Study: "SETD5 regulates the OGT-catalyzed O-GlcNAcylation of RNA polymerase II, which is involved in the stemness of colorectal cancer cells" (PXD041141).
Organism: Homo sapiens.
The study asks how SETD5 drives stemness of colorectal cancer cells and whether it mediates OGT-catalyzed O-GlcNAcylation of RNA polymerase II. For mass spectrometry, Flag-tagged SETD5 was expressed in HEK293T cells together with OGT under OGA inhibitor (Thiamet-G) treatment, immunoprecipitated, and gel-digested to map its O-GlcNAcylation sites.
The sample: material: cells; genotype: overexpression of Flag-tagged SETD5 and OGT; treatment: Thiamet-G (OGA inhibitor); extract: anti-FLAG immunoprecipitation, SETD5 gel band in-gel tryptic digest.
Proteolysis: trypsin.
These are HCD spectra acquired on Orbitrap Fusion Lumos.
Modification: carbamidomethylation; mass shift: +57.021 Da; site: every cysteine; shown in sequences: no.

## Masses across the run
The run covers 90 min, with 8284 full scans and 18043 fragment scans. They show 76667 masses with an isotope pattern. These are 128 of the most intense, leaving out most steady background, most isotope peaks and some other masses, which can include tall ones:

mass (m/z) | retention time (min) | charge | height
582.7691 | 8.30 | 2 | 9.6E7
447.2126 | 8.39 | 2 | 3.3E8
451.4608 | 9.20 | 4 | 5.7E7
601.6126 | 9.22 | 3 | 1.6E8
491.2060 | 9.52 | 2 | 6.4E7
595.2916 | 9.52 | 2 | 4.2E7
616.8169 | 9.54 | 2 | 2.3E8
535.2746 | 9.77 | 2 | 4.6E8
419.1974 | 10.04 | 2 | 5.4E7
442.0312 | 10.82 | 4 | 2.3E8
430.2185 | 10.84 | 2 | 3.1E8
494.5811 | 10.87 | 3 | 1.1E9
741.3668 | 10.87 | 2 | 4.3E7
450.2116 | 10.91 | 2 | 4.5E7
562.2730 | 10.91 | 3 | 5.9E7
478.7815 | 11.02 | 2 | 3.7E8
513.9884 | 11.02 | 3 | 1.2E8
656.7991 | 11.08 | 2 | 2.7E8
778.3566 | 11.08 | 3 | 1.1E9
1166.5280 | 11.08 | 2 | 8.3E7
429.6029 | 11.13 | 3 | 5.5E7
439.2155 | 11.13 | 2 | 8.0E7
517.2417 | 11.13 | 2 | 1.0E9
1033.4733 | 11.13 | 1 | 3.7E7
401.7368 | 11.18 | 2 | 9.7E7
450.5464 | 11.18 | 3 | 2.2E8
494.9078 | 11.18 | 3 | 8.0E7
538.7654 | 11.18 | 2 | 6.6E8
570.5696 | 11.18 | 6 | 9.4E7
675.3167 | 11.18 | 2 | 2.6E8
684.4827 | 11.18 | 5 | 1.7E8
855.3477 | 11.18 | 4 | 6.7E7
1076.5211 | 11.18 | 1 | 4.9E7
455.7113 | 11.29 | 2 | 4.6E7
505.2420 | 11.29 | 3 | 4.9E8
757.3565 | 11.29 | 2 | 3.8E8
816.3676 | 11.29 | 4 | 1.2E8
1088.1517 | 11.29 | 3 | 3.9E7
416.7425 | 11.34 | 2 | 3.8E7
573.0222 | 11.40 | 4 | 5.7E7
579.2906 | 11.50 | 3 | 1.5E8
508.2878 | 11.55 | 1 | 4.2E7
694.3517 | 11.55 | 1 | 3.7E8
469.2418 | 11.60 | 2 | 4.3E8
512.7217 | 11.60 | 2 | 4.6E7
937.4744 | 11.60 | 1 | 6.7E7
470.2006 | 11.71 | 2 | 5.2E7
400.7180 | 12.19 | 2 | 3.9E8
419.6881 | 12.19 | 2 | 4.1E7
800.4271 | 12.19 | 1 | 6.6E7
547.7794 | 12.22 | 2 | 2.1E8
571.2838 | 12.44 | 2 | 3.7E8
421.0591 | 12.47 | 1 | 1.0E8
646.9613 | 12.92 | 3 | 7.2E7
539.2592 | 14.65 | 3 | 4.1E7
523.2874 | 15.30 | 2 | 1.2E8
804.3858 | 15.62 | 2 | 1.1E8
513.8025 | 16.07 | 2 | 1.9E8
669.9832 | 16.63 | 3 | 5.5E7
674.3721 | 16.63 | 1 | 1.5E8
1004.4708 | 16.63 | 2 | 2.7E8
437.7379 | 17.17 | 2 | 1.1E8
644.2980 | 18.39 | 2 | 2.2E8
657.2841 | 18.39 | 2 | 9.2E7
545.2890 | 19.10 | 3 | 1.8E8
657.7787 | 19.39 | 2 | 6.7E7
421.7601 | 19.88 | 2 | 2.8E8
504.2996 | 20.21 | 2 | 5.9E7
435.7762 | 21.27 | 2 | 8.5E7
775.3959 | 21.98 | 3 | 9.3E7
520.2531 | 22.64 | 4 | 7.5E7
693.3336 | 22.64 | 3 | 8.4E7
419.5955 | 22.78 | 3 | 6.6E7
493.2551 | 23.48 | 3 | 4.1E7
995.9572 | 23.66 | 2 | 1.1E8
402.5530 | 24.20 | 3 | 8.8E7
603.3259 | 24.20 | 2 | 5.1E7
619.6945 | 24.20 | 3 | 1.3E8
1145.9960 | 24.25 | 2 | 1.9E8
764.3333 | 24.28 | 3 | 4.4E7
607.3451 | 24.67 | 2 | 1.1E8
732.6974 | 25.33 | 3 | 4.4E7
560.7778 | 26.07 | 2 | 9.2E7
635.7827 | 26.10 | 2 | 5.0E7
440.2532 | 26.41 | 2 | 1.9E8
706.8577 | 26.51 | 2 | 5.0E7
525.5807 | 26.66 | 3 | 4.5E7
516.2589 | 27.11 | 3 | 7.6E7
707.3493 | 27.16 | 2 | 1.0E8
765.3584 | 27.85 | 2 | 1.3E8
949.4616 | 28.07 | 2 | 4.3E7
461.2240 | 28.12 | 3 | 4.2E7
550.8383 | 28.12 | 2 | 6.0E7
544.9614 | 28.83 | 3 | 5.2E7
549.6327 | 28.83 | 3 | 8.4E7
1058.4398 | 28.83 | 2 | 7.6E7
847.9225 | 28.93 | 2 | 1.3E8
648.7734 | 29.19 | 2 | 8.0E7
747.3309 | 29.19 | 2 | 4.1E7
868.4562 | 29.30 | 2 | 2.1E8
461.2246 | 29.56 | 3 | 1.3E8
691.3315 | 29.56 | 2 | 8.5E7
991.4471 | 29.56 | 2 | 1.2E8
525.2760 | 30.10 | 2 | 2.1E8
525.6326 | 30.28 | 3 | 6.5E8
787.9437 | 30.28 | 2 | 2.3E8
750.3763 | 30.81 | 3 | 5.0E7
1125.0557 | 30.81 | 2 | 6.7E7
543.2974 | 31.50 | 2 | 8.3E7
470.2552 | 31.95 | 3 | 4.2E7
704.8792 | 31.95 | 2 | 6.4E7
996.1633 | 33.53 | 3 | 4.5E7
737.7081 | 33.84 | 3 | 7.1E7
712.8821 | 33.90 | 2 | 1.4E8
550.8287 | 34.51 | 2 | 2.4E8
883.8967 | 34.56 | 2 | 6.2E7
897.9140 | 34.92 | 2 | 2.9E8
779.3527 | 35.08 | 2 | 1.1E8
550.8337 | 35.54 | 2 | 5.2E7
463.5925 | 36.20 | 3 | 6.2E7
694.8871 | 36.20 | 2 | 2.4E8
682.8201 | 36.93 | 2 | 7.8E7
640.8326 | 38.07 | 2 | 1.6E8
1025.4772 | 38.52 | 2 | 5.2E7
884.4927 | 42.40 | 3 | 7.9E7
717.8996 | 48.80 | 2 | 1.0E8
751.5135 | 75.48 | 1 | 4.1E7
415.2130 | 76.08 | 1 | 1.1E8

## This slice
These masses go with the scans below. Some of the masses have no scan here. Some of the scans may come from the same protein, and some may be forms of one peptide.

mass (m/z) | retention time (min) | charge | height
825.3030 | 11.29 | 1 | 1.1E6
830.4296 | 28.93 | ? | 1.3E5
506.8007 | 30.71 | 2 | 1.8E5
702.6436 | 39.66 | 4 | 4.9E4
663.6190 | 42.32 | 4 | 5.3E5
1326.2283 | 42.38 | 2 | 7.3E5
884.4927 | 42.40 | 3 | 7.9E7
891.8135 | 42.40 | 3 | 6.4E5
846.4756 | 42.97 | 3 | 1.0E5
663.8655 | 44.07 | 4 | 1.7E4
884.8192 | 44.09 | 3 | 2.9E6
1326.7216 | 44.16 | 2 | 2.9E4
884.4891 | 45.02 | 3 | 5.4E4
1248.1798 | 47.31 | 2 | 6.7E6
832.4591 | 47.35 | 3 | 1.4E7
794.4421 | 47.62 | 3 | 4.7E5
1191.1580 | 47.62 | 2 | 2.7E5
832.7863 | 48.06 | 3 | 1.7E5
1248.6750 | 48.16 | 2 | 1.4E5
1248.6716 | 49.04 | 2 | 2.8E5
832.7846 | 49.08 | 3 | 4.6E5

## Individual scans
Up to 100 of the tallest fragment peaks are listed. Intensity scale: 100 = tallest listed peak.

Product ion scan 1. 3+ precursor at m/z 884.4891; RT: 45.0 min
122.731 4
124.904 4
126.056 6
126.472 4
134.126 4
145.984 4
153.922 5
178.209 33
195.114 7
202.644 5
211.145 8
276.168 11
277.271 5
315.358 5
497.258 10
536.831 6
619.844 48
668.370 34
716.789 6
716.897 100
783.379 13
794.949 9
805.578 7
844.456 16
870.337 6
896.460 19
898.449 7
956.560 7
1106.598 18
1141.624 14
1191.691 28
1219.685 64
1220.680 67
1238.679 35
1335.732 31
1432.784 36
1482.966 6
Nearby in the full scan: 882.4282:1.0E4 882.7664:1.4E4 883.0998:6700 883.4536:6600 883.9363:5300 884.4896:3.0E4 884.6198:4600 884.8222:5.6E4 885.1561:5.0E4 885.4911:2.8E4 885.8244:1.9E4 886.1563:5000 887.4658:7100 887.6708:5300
Assignment: RNPNATELPLLPPPPSLPTIGAETR
P(correct): 90%
What each peak is: 195.114 (PP internal), 211.145 (LP internal), 276.168 (y2), 497.258 (b9++), 619.844 (y12++), 668.370 (y13++), 716.897 (y14++), 783.379 (b7), 844.456 (y8), 896.460 (b8), 1106.598 (b10), 1141.624 (y11), 1191.691 (a11), 1219.685 (b11), 1220.680 (b11 isotope), 1238.679 (y12), 1335.732 (y13), 1432.784 (y14)

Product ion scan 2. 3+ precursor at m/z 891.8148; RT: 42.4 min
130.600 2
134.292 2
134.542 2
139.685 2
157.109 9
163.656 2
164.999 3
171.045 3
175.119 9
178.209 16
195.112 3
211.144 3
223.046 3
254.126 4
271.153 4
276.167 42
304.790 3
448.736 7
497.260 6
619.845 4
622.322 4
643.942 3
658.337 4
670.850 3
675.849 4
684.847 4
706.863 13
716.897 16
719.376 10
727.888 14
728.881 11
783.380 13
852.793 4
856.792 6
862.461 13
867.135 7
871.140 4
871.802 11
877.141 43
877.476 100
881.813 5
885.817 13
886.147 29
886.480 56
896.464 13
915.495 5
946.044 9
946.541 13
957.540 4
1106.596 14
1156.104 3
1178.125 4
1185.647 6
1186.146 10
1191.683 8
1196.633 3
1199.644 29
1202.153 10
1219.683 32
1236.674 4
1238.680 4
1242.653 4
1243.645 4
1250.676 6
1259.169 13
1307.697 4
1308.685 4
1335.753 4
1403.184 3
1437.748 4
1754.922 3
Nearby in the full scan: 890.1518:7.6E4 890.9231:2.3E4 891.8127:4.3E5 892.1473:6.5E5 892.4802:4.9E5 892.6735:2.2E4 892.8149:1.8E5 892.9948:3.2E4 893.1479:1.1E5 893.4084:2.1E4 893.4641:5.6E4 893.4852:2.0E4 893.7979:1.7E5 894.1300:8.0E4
Assignment: no confident match

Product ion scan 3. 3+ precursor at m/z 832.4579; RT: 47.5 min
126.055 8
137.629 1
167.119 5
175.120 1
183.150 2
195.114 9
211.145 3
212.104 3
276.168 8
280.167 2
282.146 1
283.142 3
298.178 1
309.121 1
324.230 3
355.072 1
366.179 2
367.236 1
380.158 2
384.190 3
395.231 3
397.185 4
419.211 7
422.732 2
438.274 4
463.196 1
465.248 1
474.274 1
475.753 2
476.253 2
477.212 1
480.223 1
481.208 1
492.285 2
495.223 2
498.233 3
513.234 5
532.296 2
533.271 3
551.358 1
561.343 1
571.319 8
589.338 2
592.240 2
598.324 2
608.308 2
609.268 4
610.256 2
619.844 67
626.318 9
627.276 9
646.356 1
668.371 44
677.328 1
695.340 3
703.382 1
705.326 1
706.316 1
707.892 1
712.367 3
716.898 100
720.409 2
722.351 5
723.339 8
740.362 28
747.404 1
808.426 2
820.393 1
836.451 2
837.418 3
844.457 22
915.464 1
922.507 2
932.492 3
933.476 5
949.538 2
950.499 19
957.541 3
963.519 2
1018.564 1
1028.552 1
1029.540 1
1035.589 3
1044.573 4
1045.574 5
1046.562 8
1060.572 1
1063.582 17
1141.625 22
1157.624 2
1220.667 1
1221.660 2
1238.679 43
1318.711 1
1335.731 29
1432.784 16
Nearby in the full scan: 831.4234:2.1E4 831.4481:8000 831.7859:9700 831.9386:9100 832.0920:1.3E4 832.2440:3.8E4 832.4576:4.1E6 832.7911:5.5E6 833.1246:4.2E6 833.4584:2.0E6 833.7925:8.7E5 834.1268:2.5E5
Compared with scan 1, the neutral mass is about 156.09 Da lighter. The peaks in common include scan 1's y8, y11, y12, y12++, y13, y13++, y14 and y14++. Moved by the same mass: that scan's b7 to 627.276 (b6 here), b8 to 740.362 (b7 here), b10 to 950.499 (b9 here), b11 to 1063.582 (b10 here).
Assignment: NPNATELPLLPPPPSLPTIGAETR
P(correct): 99%
What each peak is: 167.119 (PP-CO internal), 175.120 (y1), 183.150 (LP-CO internal), 195.114 (PP internal), 211.145 (LP internal), 212.104 (b2), 276.168 (y2), 280.167 (PSL-H2O internal), 282.146 (PPS internal), 283.142 (PNA internal), 298.178 (PSL internal), 309.121 (b3-NH3), 324.230 (LPL internal), 380.158 (b4-NH3), 384.190 (PNAT internal), 395.231 (PPSL internal), 397.185 (b4), 422.732 (y8++), 476.253 (y4), 480.223 (b5-H2O), 481.208 (b5-NH3), 492.285 (PPPSL internal), 498.233 (b5), 513.234 (PNATE internal), 533.271 (y5), 571.319 (y11++), 589.338 (PPPPSL internal), 609.268 (b6-H2O), 610.256 (b6-NH3), 619.844 (y12++), 626.318 (PNATEL internal), 627.276 (b6), 646.356 (y6), 668.371 (y13++), 707.892 (y14-H2O++), 712.367 (a7), 716.898 (y14++), 722.351 (b7-H2O), 723.339 (b7-NH3), 740.362 (b7), 747.404 (y7), 820.393 (b8-NH3), 837.418 (b8), 844.457 (y8), 922.507 (a9), 932.492 (b9-H2O), 933.476 (b9-NH3), 950.499 (b9), 957.541 (y9), 1035.589 (a10), 1044.573 (y10), 1045.574 (b10-H2O), 1046.562 (b10-NH3), 1063.582 (b10), 1141.625 (y11), 1220.667 (y12-H2O), 1221.660 (y12-NH3), 1238.679 (y12), 1318.711 (y13-NH3), 1335.731 (y13), 1432.784 (y14)

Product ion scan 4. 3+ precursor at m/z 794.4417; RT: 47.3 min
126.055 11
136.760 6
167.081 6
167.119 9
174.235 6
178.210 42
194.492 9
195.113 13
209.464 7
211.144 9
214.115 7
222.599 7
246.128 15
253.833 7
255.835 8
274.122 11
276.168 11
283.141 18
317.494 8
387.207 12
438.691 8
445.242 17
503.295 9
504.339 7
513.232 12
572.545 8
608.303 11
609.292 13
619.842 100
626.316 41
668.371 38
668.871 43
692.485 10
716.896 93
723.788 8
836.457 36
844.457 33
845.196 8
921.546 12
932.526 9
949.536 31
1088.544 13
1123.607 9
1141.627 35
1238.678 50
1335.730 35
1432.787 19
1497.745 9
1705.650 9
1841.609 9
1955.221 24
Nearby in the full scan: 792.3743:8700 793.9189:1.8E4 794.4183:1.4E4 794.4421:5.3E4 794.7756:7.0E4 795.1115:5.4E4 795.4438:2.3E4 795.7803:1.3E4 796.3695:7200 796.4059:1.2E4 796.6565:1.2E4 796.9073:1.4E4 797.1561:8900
Against scan 3, the neutral mass is about 114.05 Da lighter. Recurring here: scan 3's y8, y11, y12, y12++, y13, y13++, y14 and y14++. Shifted by that mass: that scan's b4 to 283.141 (b3 here), b6 to 513.232 (b5 here), b7 to 626.316 (b6 here), b9 to 836.457 (b8 here), b10 to 949.536 (b9 here).
Assignment: PNATELPLLPPPPSLPTIGAETR
P(correct): 90%
What each peak is: 167.119 (PP-CO internal), 195.113 (PP internal), 211.144 (LP internal), 276.168 (y2), 283.141 (b3), 513.232 (b5), 608.303 (b6-H2O), 609.292 (b6-NH3), 619.842 (y12++), 626.316 (b6), 668.371 (y13++), 668.871 (y13++ isotope), 716.896 (y14++), 836.457 (b8), 844.457 (y8), 921.546 (a9), 949.536 (b9), 1123.607 (y11-H2O), 1141.627 (y11), 1238.678 (y12), 1335.730 (y13), 1432.787 (y14)

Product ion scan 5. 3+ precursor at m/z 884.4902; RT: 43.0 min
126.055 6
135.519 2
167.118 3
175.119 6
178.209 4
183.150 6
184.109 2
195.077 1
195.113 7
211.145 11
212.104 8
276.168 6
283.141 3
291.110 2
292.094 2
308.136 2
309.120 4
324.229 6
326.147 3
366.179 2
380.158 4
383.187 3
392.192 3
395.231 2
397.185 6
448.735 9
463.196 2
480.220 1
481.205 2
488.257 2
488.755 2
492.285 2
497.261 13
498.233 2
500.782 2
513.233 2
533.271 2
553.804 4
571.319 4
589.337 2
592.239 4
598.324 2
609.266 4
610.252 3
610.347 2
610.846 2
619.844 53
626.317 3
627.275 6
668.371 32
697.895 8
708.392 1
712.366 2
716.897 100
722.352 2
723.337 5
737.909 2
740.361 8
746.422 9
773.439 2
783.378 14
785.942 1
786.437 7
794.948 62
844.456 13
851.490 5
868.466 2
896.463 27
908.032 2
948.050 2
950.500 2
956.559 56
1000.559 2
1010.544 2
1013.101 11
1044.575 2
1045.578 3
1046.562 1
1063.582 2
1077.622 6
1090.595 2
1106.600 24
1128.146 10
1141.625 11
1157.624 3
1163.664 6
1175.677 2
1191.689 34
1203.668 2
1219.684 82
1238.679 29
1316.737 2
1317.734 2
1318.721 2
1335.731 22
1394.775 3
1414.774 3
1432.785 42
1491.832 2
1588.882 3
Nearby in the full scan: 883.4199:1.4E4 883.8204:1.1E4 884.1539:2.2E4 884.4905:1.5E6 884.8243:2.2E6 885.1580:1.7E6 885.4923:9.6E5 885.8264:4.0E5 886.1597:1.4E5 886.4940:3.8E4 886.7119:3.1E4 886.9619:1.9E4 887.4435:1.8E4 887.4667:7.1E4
Relative to scan 3, the neutral mass is about 156.10 Da heavier. Shared peaks include that scan's b2, b4, b5, b6, b7, b9, b10 and y1. Moved by the same mass, divided by the ion's charge: that scan's y8 to 1000.559 (y9 here), y8++ to 500.782 (y9++ here), y12 to 1394.775 (y13 here), y12++ to 697.895 (y13++ here), y13 to 1491.832 (y14 here).
Assignment: NPNATELPLLPPPPSLPTIGAETRR
P(correct): 99%
What each peak is: 175.119 (y1), 184.109 (a2), 195.077 (b2-NH3), 212.104 (b2), 283.141 (PNA internal), 308.136 (b3-H2O), 309.120 (b3-NH3), 324.229 (LPL internal), 326.147 (b3), 380.158 (b4-NH3), 395.231 (PPSL internal), 397.185 (b4), 480.220 (b5-H2O), 481.205 (b5-NH3), 492.285 (PPPSL internal), 498.233 (b5), 500.782 (y9++), 513.233 (PNATE internal), 589.337 (PPPPSL internal), 609.266 (b6-H2O), 610.252 (b6-NH3), 626.317 (PNATEL internal), 627.275 (b6), 697.895 (y13++), 712.366 (a7), 722.352 (b7-H2O), 723.337 (b7-NH3), 737.909 (y14-NH3++), 740.361 (b7), 746.422 (y14++), 785.942 (y15-H2O++), 786.437 (y15-NH3++), 794.948 (y15++), 851.490 (y16++), 908.032 (y17++), 948.050 (y18-NH3++), 950.500 (b9), 956.559 (y18++), 1000.559 (y9), 1013.101 (y19++), 1045.578 (b10-H2O), 1046.562 (b10-NH3), 1063.582 (b10), 1077.622 (y20++), 1128.146 (y21++), 1163.664 (y22++), 1394.775 (y13), 1491.832 (y14), 1588.882 (y15)

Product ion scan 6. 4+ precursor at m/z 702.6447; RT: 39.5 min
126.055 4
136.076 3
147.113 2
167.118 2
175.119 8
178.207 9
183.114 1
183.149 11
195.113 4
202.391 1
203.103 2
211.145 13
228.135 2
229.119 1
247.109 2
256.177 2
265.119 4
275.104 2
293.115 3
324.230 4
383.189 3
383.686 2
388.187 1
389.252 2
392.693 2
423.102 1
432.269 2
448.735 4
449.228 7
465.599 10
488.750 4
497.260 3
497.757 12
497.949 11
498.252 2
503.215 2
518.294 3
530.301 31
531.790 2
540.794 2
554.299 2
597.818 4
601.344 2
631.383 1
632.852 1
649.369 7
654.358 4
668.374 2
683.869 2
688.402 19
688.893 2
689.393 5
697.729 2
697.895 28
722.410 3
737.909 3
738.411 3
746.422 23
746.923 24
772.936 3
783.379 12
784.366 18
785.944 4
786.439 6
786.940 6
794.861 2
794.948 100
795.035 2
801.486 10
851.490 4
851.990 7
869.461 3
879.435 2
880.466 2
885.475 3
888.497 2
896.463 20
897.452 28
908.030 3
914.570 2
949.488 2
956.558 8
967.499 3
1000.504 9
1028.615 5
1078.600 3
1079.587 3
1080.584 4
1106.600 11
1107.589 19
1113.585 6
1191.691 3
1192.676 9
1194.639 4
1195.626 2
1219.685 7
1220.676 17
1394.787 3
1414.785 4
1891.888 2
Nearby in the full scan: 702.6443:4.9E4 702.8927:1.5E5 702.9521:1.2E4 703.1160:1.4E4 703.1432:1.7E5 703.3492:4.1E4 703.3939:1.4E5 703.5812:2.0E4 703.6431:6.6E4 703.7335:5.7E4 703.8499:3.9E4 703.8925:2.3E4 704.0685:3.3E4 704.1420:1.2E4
Relative to scan 5, the neutral mass is about 156.10 Da heavier. The peaks in common include scan 5's y1, y13, y13++, y14++, y15++, y16++, y17++ and y18++. Moved by the same mass: that scan's b6 to 783.379 (b7 here), b7 to 896.463 (b8 here), b9 to 1106.600 (b10 here), b10 to 1219.685 (b11 here).
Assignment: RNPNATELPLLPPPPSLPTIGAETRR
P(correct): 90%
What each peak is: 167.118 (PP-CO internal), 175.119 (y1), 183.149 (LP-CO internal), 195.113 (PP internal), 211.145 (LP internal), 324.230 (LPL internal), 383.189 (b7-H2O++), 432.269 (y3), 448.735 (b8++), 465.599 (y13+++), 488.750 (b9-NH3++), 497.260 (b9++), 497.949 (y14+++), 530.301 (y15+++), 601.344 (b11-H2O++), 649.369 (y12++), 688.893 (y13-H2O++), 697.895 (y13++), 737.909 (y14-NH3++), 738.411 (y14-NH3++ isotope), 746.422 (y14++), 746.923 (b14-H2O++), 783.379 (b7), 785.944 (y15-H2O++), 786.439 (y15-NH3++), 786.940 (y15-NH3++ isotope), 794.948 (y15++), 851.490 (y16++), 851.990 (y16++ isotope), 879.435 (b8-NH3), 896.463 (b8), 908.030 (y17++), 956.558 (y18++), 1078.600 (a10), 1106.600 (b10), 1191.691 (a11), 1219.685 (b11), 1220.676 (y23++), 1394.787 (y13)

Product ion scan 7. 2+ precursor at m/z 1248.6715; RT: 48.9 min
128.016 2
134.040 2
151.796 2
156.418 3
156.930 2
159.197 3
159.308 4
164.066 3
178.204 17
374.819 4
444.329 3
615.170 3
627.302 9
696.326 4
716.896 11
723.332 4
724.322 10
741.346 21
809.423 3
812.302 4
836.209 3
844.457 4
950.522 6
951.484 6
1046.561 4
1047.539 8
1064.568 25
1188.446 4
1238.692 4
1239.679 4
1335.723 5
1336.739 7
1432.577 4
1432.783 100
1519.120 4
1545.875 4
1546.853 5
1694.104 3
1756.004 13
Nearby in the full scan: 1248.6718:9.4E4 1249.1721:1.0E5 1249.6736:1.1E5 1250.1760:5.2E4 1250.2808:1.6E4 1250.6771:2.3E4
Relative to scan 3, the neutral mass is about 0.98 Da heavier. Shared peaks include scan 3's y8, y12, y13, y14 and y14++. Shifted by that mass: that scan's b7 to 741.346, b9 to 951.484, b10 to 1064.568.
Assignment: NPN[Deamidated]ATELPLLPPPPSLPTIGAETR
P(correct): 65%
Other contenders: N[Deamidated]PNATELPLLPPPPSLPTIGAETR (15%)
Same sequence; the site is what is uncertain.
What each peak is under the best match: 627.302 (PN[Deamidated]ATEL internal), 716.896 (y14++), 723.332 (b7-H2O), 724.322 (b7-NH3), 741.346 (b7), 844.457 (y8), 951.484 (b9), 1046.561 (b10-H2O), 1047.539 (b10-NH3), 1064.568 (b10), 1238.692 (y12), 1239.679 (p-H2O++), 1335.723 (y13), 1432.783 (y14), 1545.875 (y15), 1756.004 (y17)

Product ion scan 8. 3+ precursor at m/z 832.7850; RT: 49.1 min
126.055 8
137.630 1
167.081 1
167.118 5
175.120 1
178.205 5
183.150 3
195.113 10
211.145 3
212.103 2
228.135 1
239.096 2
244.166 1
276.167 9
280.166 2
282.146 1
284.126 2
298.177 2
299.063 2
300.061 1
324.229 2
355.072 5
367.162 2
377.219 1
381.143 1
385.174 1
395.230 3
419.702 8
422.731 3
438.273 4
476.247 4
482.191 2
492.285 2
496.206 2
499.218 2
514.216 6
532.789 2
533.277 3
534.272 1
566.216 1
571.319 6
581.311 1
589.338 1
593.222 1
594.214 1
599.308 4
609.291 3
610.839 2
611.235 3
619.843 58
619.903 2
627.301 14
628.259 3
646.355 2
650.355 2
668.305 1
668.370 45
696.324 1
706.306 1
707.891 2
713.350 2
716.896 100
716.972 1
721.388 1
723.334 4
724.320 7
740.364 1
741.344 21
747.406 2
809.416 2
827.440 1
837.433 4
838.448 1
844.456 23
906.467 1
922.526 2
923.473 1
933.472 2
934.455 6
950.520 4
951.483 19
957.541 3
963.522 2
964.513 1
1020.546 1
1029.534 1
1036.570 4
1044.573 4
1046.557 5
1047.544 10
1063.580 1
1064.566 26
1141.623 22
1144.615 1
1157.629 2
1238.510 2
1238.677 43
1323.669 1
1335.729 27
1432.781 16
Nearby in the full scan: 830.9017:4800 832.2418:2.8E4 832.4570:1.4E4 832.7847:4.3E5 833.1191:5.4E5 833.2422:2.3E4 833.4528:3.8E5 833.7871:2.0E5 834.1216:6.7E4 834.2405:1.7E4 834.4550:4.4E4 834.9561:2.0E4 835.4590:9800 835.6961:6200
Compared with scan 3, the neutral mass is about 0.98 Da heavier. Recurring here: scan 3's y11, y11++, y12, y12++, y13, y13++, y14 and y14++. Moved by the same mass: that scan's b5 to 499.218, b6 to 628.259, b7 to 741.344, b9 to 951.483, b10 to 1064.566.
Assignment: NPN[Deamidated]ATELPLLPPPPSLPTIGAETR
P(correct): 95%
What each peak is: 167.118 (PP-CO internal), 175.120 (y1), 183.150 (LP-CO internal), 195.113 (PP internal), 211.145 (LP internal), 212.103 (b2), 276.167 (y2), 280.166 (PSL-H2O internal), 282.146 (PPS internal), 284.126 (PN[Deamidated]A internal), 298.177 (PSL internal), 324.229 (LPL internal), 381.143 (b4-NH3), 385.174 (PN[Deamidated]AT internal), 395.230 (PPSL internal), 422.731 (y8++), 476.247 (y4), 482.191 (b5-NH3), 492.285 (PPPSL internal), 499.218 (b5), 514.216 (PN[Deamidated]ATE internal), 571.319 (y11++), 589.338 (PPPPSL internal), 610.839 (y12-H2O++), 611.235 (b6-NH3), 619.843 (y12++), 627.301 (PN[Deamidated]ATEL internal), 628.259 (b6), 646.355 (y6), 668.370 (y13++), 707.891 (y14-H2O++), 713.350 (a7), 716.896 (y14++), 723.334 (b7-H2O), 724.320 (b7-NH3), 741.344 (b7), 747.406 (y7), 844.456 (y8), 933.472 (b9-H2O), 934.455 (b9-NH3), 951.483 (b9), 957.541 (y9), 1036.570 (a10), 1044.573 (y10), 1046.557 (b10-H2O), 1047.544 (b10-NH3), 1064.566 (b10), 1141.623 (y11), 1238.677 (y12), 1335.729 (y13), 1432.781 (y14)

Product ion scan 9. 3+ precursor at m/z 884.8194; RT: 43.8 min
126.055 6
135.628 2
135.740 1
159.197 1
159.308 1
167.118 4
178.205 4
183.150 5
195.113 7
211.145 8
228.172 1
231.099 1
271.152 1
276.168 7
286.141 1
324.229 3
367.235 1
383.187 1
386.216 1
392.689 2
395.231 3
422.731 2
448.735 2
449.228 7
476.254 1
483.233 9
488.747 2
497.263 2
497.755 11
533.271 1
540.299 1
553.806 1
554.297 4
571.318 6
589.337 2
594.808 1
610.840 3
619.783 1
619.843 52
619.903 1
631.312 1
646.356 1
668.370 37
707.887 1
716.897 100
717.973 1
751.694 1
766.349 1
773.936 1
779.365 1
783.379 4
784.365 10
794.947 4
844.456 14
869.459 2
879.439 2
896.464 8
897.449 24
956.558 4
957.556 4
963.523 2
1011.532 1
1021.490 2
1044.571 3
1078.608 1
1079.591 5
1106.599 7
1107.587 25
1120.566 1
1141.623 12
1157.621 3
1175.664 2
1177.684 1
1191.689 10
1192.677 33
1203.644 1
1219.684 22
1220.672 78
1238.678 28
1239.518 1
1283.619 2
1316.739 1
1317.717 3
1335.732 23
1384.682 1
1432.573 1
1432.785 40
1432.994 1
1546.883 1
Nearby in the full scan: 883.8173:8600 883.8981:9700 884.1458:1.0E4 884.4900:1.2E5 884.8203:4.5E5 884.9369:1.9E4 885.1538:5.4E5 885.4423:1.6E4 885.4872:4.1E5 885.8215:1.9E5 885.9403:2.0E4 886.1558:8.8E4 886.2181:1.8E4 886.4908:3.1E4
Against scan 1, the neutral mass is about 0.99 Da heavier. Recurring here: that scan's y8, y11, y12, y12++, y13, y13++, y14 and y14++. Shifted by that mass, divided by the ion's charge: that scan's b7 to 784.365, b8 to 897.449, b9++ to 497.755, b10 to 1107.587, b11 to 1220.672.
Assignment: RNPN[Deamidated]ATELPLLPPPPSLPTIGAETR
P(correct): 85%
Other contenders: RN[Deamidated]PNATELPLLPPPPSLPTIGAETR (10%)
Same sequence; the site is what is uncertain.
What each peak is under the best match: 167.118 (PP-CO internal), 183.150 (LP-CO internal), 195.113 (PP internal), 211.145 (LP internal), 231.099 (TE internal), 271.152 (b2), 276.168 (y2), 324.229 (LPL internal), 392.689 (b7++), 395.231 (PPSL internal), 422.731 (y8++), 449.228 (b8++), 476.254 (y4), 483.233 (b4), 488.747 (b9-H2O++), 497.755 (b9++), 533.271 (y5), 554.297 (b10++), 571.318 (y11++), 589.337 (PPPPSL internal), 610.840 (b11++), 619.843 (y12++), 646.356 (y6), 668.370 (y13++), 707.887 (b13++), 716.897 (y14++), 766.349 (b7-H2O), 784.365 (b7), 844.456 (y8), 879.439 (b8-H2O), 897.449 (b8), 1044.571 (y10), 1079.591 (a10), 1107.587 (b10), 1141.623 (y11), 1192.677 (a11), 1203.644 (b11-NH3), 1220.672 (b11), 1238.678 (y12), 1317.717 (b12), 1335.732 (y13), 1432.785 (y14)

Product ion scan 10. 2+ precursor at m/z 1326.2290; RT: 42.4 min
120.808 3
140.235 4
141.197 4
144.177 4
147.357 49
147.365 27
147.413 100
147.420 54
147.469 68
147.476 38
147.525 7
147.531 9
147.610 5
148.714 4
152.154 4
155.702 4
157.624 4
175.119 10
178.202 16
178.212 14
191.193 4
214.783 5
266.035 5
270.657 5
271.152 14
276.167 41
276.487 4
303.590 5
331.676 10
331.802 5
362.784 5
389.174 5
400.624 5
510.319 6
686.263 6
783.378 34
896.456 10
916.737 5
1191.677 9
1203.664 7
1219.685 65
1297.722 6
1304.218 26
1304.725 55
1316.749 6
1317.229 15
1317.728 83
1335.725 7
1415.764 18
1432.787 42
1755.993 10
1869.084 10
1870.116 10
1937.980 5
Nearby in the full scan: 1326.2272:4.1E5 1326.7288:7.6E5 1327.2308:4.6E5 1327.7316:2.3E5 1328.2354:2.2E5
Same neutral mass as scan 1, in a different charge state, but 3 min earlier. Recurring here: scan 1's b7, b8, b11, y2, y13 and y14.
Assignment: RNPNATELPLLPPPPSLPTIGAETR
P(correct): 90%
What each peak is: 175.119 (y1), 271.152 (b2), 276.167 (y2), 783.378 (b7), 896.456 (b8), 1219.685 (b11), 1316.749 (b12), 1317.229 (p-H2O++), 1317.728 (p-NH3++), 1335.725 (y13), 1415.764 (y14-NH3), 1432.787 (y14), 1755.993 (y17), 1869.084 (y18)

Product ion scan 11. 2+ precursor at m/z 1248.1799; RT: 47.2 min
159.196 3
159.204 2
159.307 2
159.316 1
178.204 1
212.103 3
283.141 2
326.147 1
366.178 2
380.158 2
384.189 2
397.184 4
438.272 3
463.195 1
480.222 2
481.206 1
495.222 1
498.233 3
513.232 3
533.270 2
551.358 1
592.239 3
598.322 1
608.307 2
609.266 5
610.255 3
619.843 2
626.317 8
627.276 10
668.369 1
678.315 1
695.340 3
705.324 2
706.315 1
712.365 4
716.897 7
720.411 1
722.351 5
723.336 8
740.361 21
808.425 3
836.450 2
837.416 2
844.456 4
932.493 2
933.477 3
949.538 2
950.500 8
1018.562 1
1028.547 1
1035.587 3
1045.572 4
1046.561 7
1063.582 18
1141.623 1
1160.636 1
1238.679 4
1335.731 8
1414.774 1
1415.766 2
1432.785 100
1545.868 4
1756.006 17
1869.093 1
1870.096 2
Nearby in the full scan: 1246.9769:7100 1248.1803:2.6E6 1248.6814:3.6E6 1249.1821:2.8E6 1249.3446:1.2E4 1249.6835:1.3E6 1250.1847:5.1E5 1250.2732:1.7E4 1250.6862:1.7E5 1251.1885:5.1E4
The same neutral mass as scan 3, at another charge and at about the same time. The peaks in common include that scan's y8, y11, y12, y12++, y13, y13++, y14 and y14++.
Assignment: NPNATELPLLPPPPSLPTIGAETR
P(correct): 99%
What each peak is: 212.103 (b2), 283.141 (PNA internal), 326.147 (b3), 380.158 (b4-NH3), 384.189 (PNAT internal), 397.184 (b4), 480.222 (b5-H2O), 481.206 (b5-NH3), 498.233 (b5), 513.232 (PNATE internal), 533.270 (y5), 609.266 (b6-H2O), 610.255 (b6-NH3), 619.843 (y12++), 626.317 (PNATEL internal), 627.276 (b6), 668.369 (y13++), 712.365 (a7), 716.897 (y14++), 722.351 (b7-H2O), 723.336 (b7-NH3), 740.361 (b7), 837.416 (b8), 844.456 (y8), 932.493 (b9-H2O), 933.477 (b9-NH3), 950.500 (b9), 1035.587 (a10), 1045.572 (b10-H2O), 1046.561 (b10-NH3), 1063.582 (b10), 1141.623 (y11), 1160.636 (b11), 1238.679 (y12), 1335.731 (y13), 1414.774 (y14-H2O), 1415.766 (y14-NH3), 1432.785 (y14), 1545.868 (y15), 1756.006 (y17), 1869.093 (y18), 1870.096 (y18 isotope)

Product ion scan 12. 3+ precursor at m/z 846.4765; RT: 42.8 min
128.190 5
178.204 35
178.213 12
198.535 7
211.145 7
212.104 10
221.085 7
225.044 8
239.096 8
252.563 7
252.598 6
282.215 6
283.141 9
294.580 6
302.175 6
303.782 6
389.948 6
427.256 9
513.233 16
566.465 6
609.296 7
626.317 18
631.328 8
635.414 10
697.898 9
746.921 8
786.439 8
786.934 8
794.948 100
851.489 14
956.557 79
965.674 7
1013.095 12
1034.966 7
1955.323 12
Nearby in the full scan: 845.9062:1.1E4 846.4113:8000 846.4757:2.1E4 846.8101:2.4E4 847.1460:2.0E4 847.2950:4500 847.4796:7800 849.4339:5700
Against scan 5, the neutral mass is about 114.04 Da lighter. The peaks in common include scan 5's y13++, y15++, y16++, y18++ and y19++. Moved by the same mass: that scan's b3 to 212.104 (b2 here), b4 to 283.141 (b3 here), b6 to 513.233 (b5 here), b7 to 626.317 (b6 here).
Assignment: PNATELPLLPPPPSLPTIGAETRR
P(correct): 90%
What each peak is: 211.145 (LP internal), 212.104 (b2), 283.141 (b3), 513.233 (b5), 609.296 (b6-NH3), 626.317 (b6), 697.898 (y13++), 786.439 (y15-NH3++), 786.934 (y15-NH3++ isotope), 794.948 (y15++), 851.489 (y16++), 956.557 (y18++), 1013.095 (y19++)

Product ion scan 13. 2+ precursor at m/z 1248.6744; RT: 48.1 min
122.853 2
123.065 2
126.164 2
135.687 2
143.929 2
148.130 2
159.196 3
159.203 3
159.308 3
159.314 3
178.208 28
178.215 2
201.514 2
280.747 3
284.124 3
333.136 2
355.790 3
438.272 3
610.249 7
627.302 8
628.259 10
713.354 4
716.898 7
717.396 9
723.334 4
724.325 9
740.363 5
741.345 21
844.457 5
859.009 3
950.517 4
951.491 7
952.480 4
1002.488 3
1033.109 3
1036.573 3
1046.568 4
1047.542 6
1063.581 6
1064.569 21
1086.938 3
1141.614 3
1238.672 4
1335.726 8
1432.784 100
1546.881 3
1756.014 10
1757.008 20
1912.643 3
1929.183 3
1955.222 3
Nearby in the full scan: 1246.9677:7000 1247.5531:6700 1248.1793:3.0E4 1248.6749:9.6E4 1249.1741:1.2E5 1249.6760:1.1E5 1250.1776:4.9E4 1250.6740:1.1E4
The same neutral mass as scan 8, at another charge. Shared peaks include scan 8's b9, b10, y8, y11, y12, y13, y14 and y14++.
Assignment: NPN[Deamidated]ATELPLLPPPPSLPTIGAETR
P(correct): 60%
Other contenders: N[Deamidated]PNATELPLLPPPPSLPTIGAETR (25%)
Same sequence; the site is what is uncertain.
What each peak is under the best match: 284.124 (PN[Deamidated]A internal), 610.249 (b6-H2O), 627.302 (PN[Deamidated]ATEL internal), 628.259 (b6), 713.354 (a7), 716.898 (y14++), 717.396 (y14++ isotope), 723.334 (b7-H2O), 724.325 (b7-NH3), 741.345 (b7), 844.457 (y8), 951.491 (b9), 1036.573 (a10), 1046.568 (b10-H2O), 1047.542 (b10-NH3), 1064.569 (b10), 1141.614 (y11), 1238.672 (y12), 1335.726 (y13), 1432.784 (y14), 1756.014 (y17), 1757.008 (y17 isotope)

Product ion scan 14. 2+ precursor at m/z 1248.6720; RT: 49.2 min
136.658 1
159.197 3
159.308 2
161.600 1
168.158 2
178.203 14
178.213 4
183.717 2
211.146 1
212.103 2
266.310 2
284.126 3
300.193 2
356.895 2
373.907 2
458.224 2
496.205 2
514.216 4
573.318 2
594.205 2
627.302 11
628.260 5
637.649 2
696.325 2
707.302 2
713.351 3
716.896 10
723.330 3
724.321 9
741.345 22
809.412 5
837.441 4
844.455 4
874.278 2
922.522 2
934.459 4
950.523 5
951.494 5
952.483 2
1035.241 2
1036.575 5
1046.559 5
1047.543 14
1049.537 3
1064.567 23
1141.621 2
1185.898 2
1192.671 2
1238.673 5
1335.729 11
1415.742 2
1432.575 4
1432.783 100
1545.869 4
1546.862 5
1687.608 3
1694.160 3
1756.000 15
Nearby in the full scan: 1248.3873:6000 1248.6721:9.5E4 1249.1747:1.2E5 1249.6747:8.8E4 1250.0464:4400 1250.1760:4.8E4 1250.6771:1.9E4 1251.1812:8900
The same neutral mass as scan 8, in a different charge state and at about the same time. Shared peaks include that scan's b7, b10, y8, y11, y12, y13, y14 and y14++.
Assignment: NPN[Deamidated]ATELPLLPPPPSLPTIGAETR
P(correct): 85%
What each peak is: 211.146 (LP internal), 212.103 (b2), 284.126 (PN[Deamidated]A internal), 514.216 (PN[Deamidated]ATE internal), 627.302 (PN[Deamidated]ATEL internal), 628.260 (b6), 713.351 (a7), 716.896 (y14++), 723.330 (b7-H2O), 724.321 (b7-NH3), 741.345 (b7), 844.455 (y8), 934.459 (b9-NH3), 1036.575 (a10), 1046.559 (b10-H2O), 1047.543 (b10-NH3), 1064.567 (b10), 1141.621 (y11), 1238.673 (y12), 1335.729 (y13), 1432.783 (y14), 1545.869 (y15), 1546.862 (y15 isotope), 1756.000 (y17)

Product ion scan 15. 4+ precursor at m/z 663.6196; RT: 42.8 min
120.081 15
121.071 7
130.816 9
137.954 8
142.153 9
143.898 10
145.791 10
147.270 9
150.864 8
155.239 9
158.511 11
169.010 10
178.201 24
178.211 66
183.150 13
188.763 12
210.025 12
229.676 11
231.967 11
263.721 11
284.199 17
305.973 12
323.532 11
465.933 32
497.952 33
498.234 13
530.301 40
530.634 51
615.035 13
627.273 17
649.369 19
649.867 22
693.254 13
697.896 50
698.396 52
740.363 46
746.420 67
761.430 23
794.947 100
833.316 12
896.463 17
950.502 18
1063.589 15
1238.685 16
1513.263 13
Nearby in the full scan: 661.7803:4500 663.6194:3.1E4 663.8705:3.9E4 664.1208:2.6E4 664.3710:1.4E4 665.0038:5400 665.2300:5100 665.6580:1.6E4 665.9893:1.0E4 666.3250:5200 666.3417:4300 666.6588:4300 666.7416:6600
Same neutral mass as scan 5, in a different charge state and at about the same time. Shared peaks include scan 5's b5, b6, b7, b9, b10, y13++, y14++ and y15++.
Assignment: NPNATELPLLPPPPSLPTIGAETRR
P(correct): 90%
What each peak is: 497.952 (y14+++), 498.234 (b5), 530.301 (y15+++), 530.634 (y15+++ isotope), 627.273 (b6), 649.369 (y12++), 649.867 (y12++ isotope), 697.896 (y13++), 698.396 (y13++ isotope), 740.363 (b7), 746.420 (y14++), 794.947 (y15++), 950.502 (b9), 1063.589 (b10)

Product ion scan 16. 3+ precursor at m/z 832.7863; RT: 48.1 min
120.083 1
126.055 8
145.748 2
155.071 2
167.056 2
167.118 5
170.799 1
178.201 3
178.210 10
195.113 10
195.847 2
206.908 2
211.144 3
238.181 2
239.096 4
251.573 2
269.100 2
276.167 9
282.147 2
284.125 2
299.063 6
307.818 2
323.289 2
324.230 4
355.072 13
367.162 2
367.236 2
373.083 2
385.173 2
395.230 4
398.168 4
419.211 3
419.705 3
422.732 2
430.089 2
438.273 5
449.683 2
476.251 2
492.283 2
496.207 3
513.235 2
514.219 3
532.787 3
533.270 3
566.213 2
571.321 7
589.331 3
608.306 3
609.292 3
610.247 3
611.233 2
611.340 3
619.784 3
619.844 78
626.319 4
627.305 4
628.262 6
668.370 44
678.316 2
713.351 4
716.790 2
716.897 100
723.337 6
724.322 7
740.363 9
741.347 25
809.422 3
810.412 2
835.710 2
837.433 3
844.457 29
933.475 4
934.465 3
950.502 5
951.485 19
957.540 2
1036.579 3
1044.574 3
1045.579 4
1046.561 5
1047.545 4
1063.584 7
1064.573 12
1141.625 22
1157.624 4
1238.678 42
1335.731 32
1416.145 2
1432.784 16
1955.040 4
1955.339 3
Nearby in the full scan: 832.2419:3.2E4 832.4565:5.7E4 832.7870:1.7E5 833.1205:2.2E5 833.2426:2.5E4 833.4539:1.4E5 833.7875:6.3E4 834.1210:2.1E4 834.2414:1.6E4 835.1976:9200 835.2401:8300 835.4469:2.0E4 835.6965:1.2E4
Same precursor as scan 8. Shared peaks include scan 8's y11, y11++, y12, y12++, y13, y13++, y14 and y14++.
Assignment: NPN[Deamidated]ATELPLLPPPPSLPTIGAETR
P(correct): 75%
Other contenders: N[Deamidated]PNATELPLLPPPPSLPTIGAETR (20%)
Same sequence; the site is what is uncertain.
What each peak is under the best match: 167.118 (PP-CO internal), 195.113 (PP internal), 211.144 (LP internal), 276.167 (y2), 282.147 (PPS internal), 284.125 (PN[Deamidated]A internal), 324.230 (LPL internal), 385.173 (PN[Deamidated]AT internal), 395.230 (PPSL internal), 398.168 (b4), 422.732 (y8++), 476.251 (y4), 492.283 (PPPSL internal), 514.219 (PN[Deamidated]ATE internal), 533.270 (y5), 571.321 (y11++), 610.247 (b6-H2O), 611.233 (b6-NH3), 619.844 (y12++), 627.305 (PN[Deamidated]ATEL internal), 628.262 (b6), 668.370 (y13++), 713.351 (a7), 716.897 (y14++), 723.337 (b7-H2O), 724.322 (b7-NH3), 741.347 (b7), 844.457 (y8), 933.475 (b9-H2O), 934.465 (b9-NH3), 951.485 (b9), 957.540 (y9), 1036.579 (a10), 1044.574 (y10), 1045.579 (y10 isotope), 1046.561 (b10-H2O), 1047.545 (b10-NH3), 1064.573 (b10), 1141.625 (y11), 1238.678 (y12), 1335.731 (y13), 1432.784 (y14)

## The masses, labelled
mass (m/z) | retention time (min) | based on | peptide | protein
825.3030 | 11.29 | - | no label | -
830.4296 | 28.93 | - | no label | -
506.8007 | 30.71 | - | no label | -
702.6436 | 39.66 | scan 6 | RNPNATELPLLPPPPSLPTIGAETRR | SETD5
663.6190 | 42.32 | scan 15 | NPNATELPLLPPPPSLPTIGAETRR | SETD5
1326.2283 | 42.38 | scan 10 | RNPNATELPLLPPPPSLPTIGAETR | SETD5
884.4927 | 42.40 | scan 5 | NPNATELPLLPPPPSLPTIGAETRR | SETD5
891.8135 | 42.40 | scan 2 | no label | -
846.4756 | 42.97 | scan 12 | PNATELPLLPPPPSLPTIGAETRR | SETD5
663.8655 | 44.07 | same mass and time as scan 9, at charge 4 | RNPN[Deamidated]ATELPLLPPPPSLPTIGAETR (site uncertain) | SETD5
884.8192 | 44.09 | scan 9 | RNPN[Deamidated]ATELPLLPPPPSLPTIGAETR (site uncertain) | SETD5
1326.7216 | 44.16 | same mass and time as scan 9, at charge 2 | RNPN[Deamidated]ATELPLLPPPPSLPTIGAETR (site uncertain) | SETD5
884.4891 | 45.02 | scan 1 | RNPNATELPLLPPPPSLPTIGAETR | SETD5
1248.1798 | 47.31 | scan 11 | NPNATELPLLPPPPSLPTIGAETR | SETD5
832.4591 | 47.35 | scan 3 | NPNATELPLLPPPPSLPTIGAETR | SETD5
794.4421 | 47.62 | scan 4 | PNATELPLLPPPPSLPTIGAETR | SETD5
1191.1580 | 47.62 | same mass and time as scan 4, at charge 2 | PNATELPLLPPPPSLPTIGAETR | SETD5
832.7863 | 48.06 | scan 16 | NPN[Deamidated]ATELPLLPPPPSLPTIGAETR (site uncertain) | SETD5
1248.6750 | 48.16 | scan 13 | NPN[Deamidated]ATELPLLPPPPSLPTIGAETR (site uncertain) | SETD5
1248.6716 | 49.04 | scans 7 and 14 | NPN[Deamidated]ATELPLLPPPPSLPTIGAETR | SETD5
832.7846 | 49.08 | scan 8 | NPN[Deamidated]ATELPLLPPPPSLPTIGAETR | SETD5

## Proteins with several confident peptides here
- Scans 1, 3, 4, 5, 6, 7, 8, 9, 10, 11, 12, 13, 14, 15 and 16: 6 peptides of Histone-lysine N-methyltransferase SETD5 (SETD5, Q9C0A6). These scans cover residues 416-441 of its 1442 residues.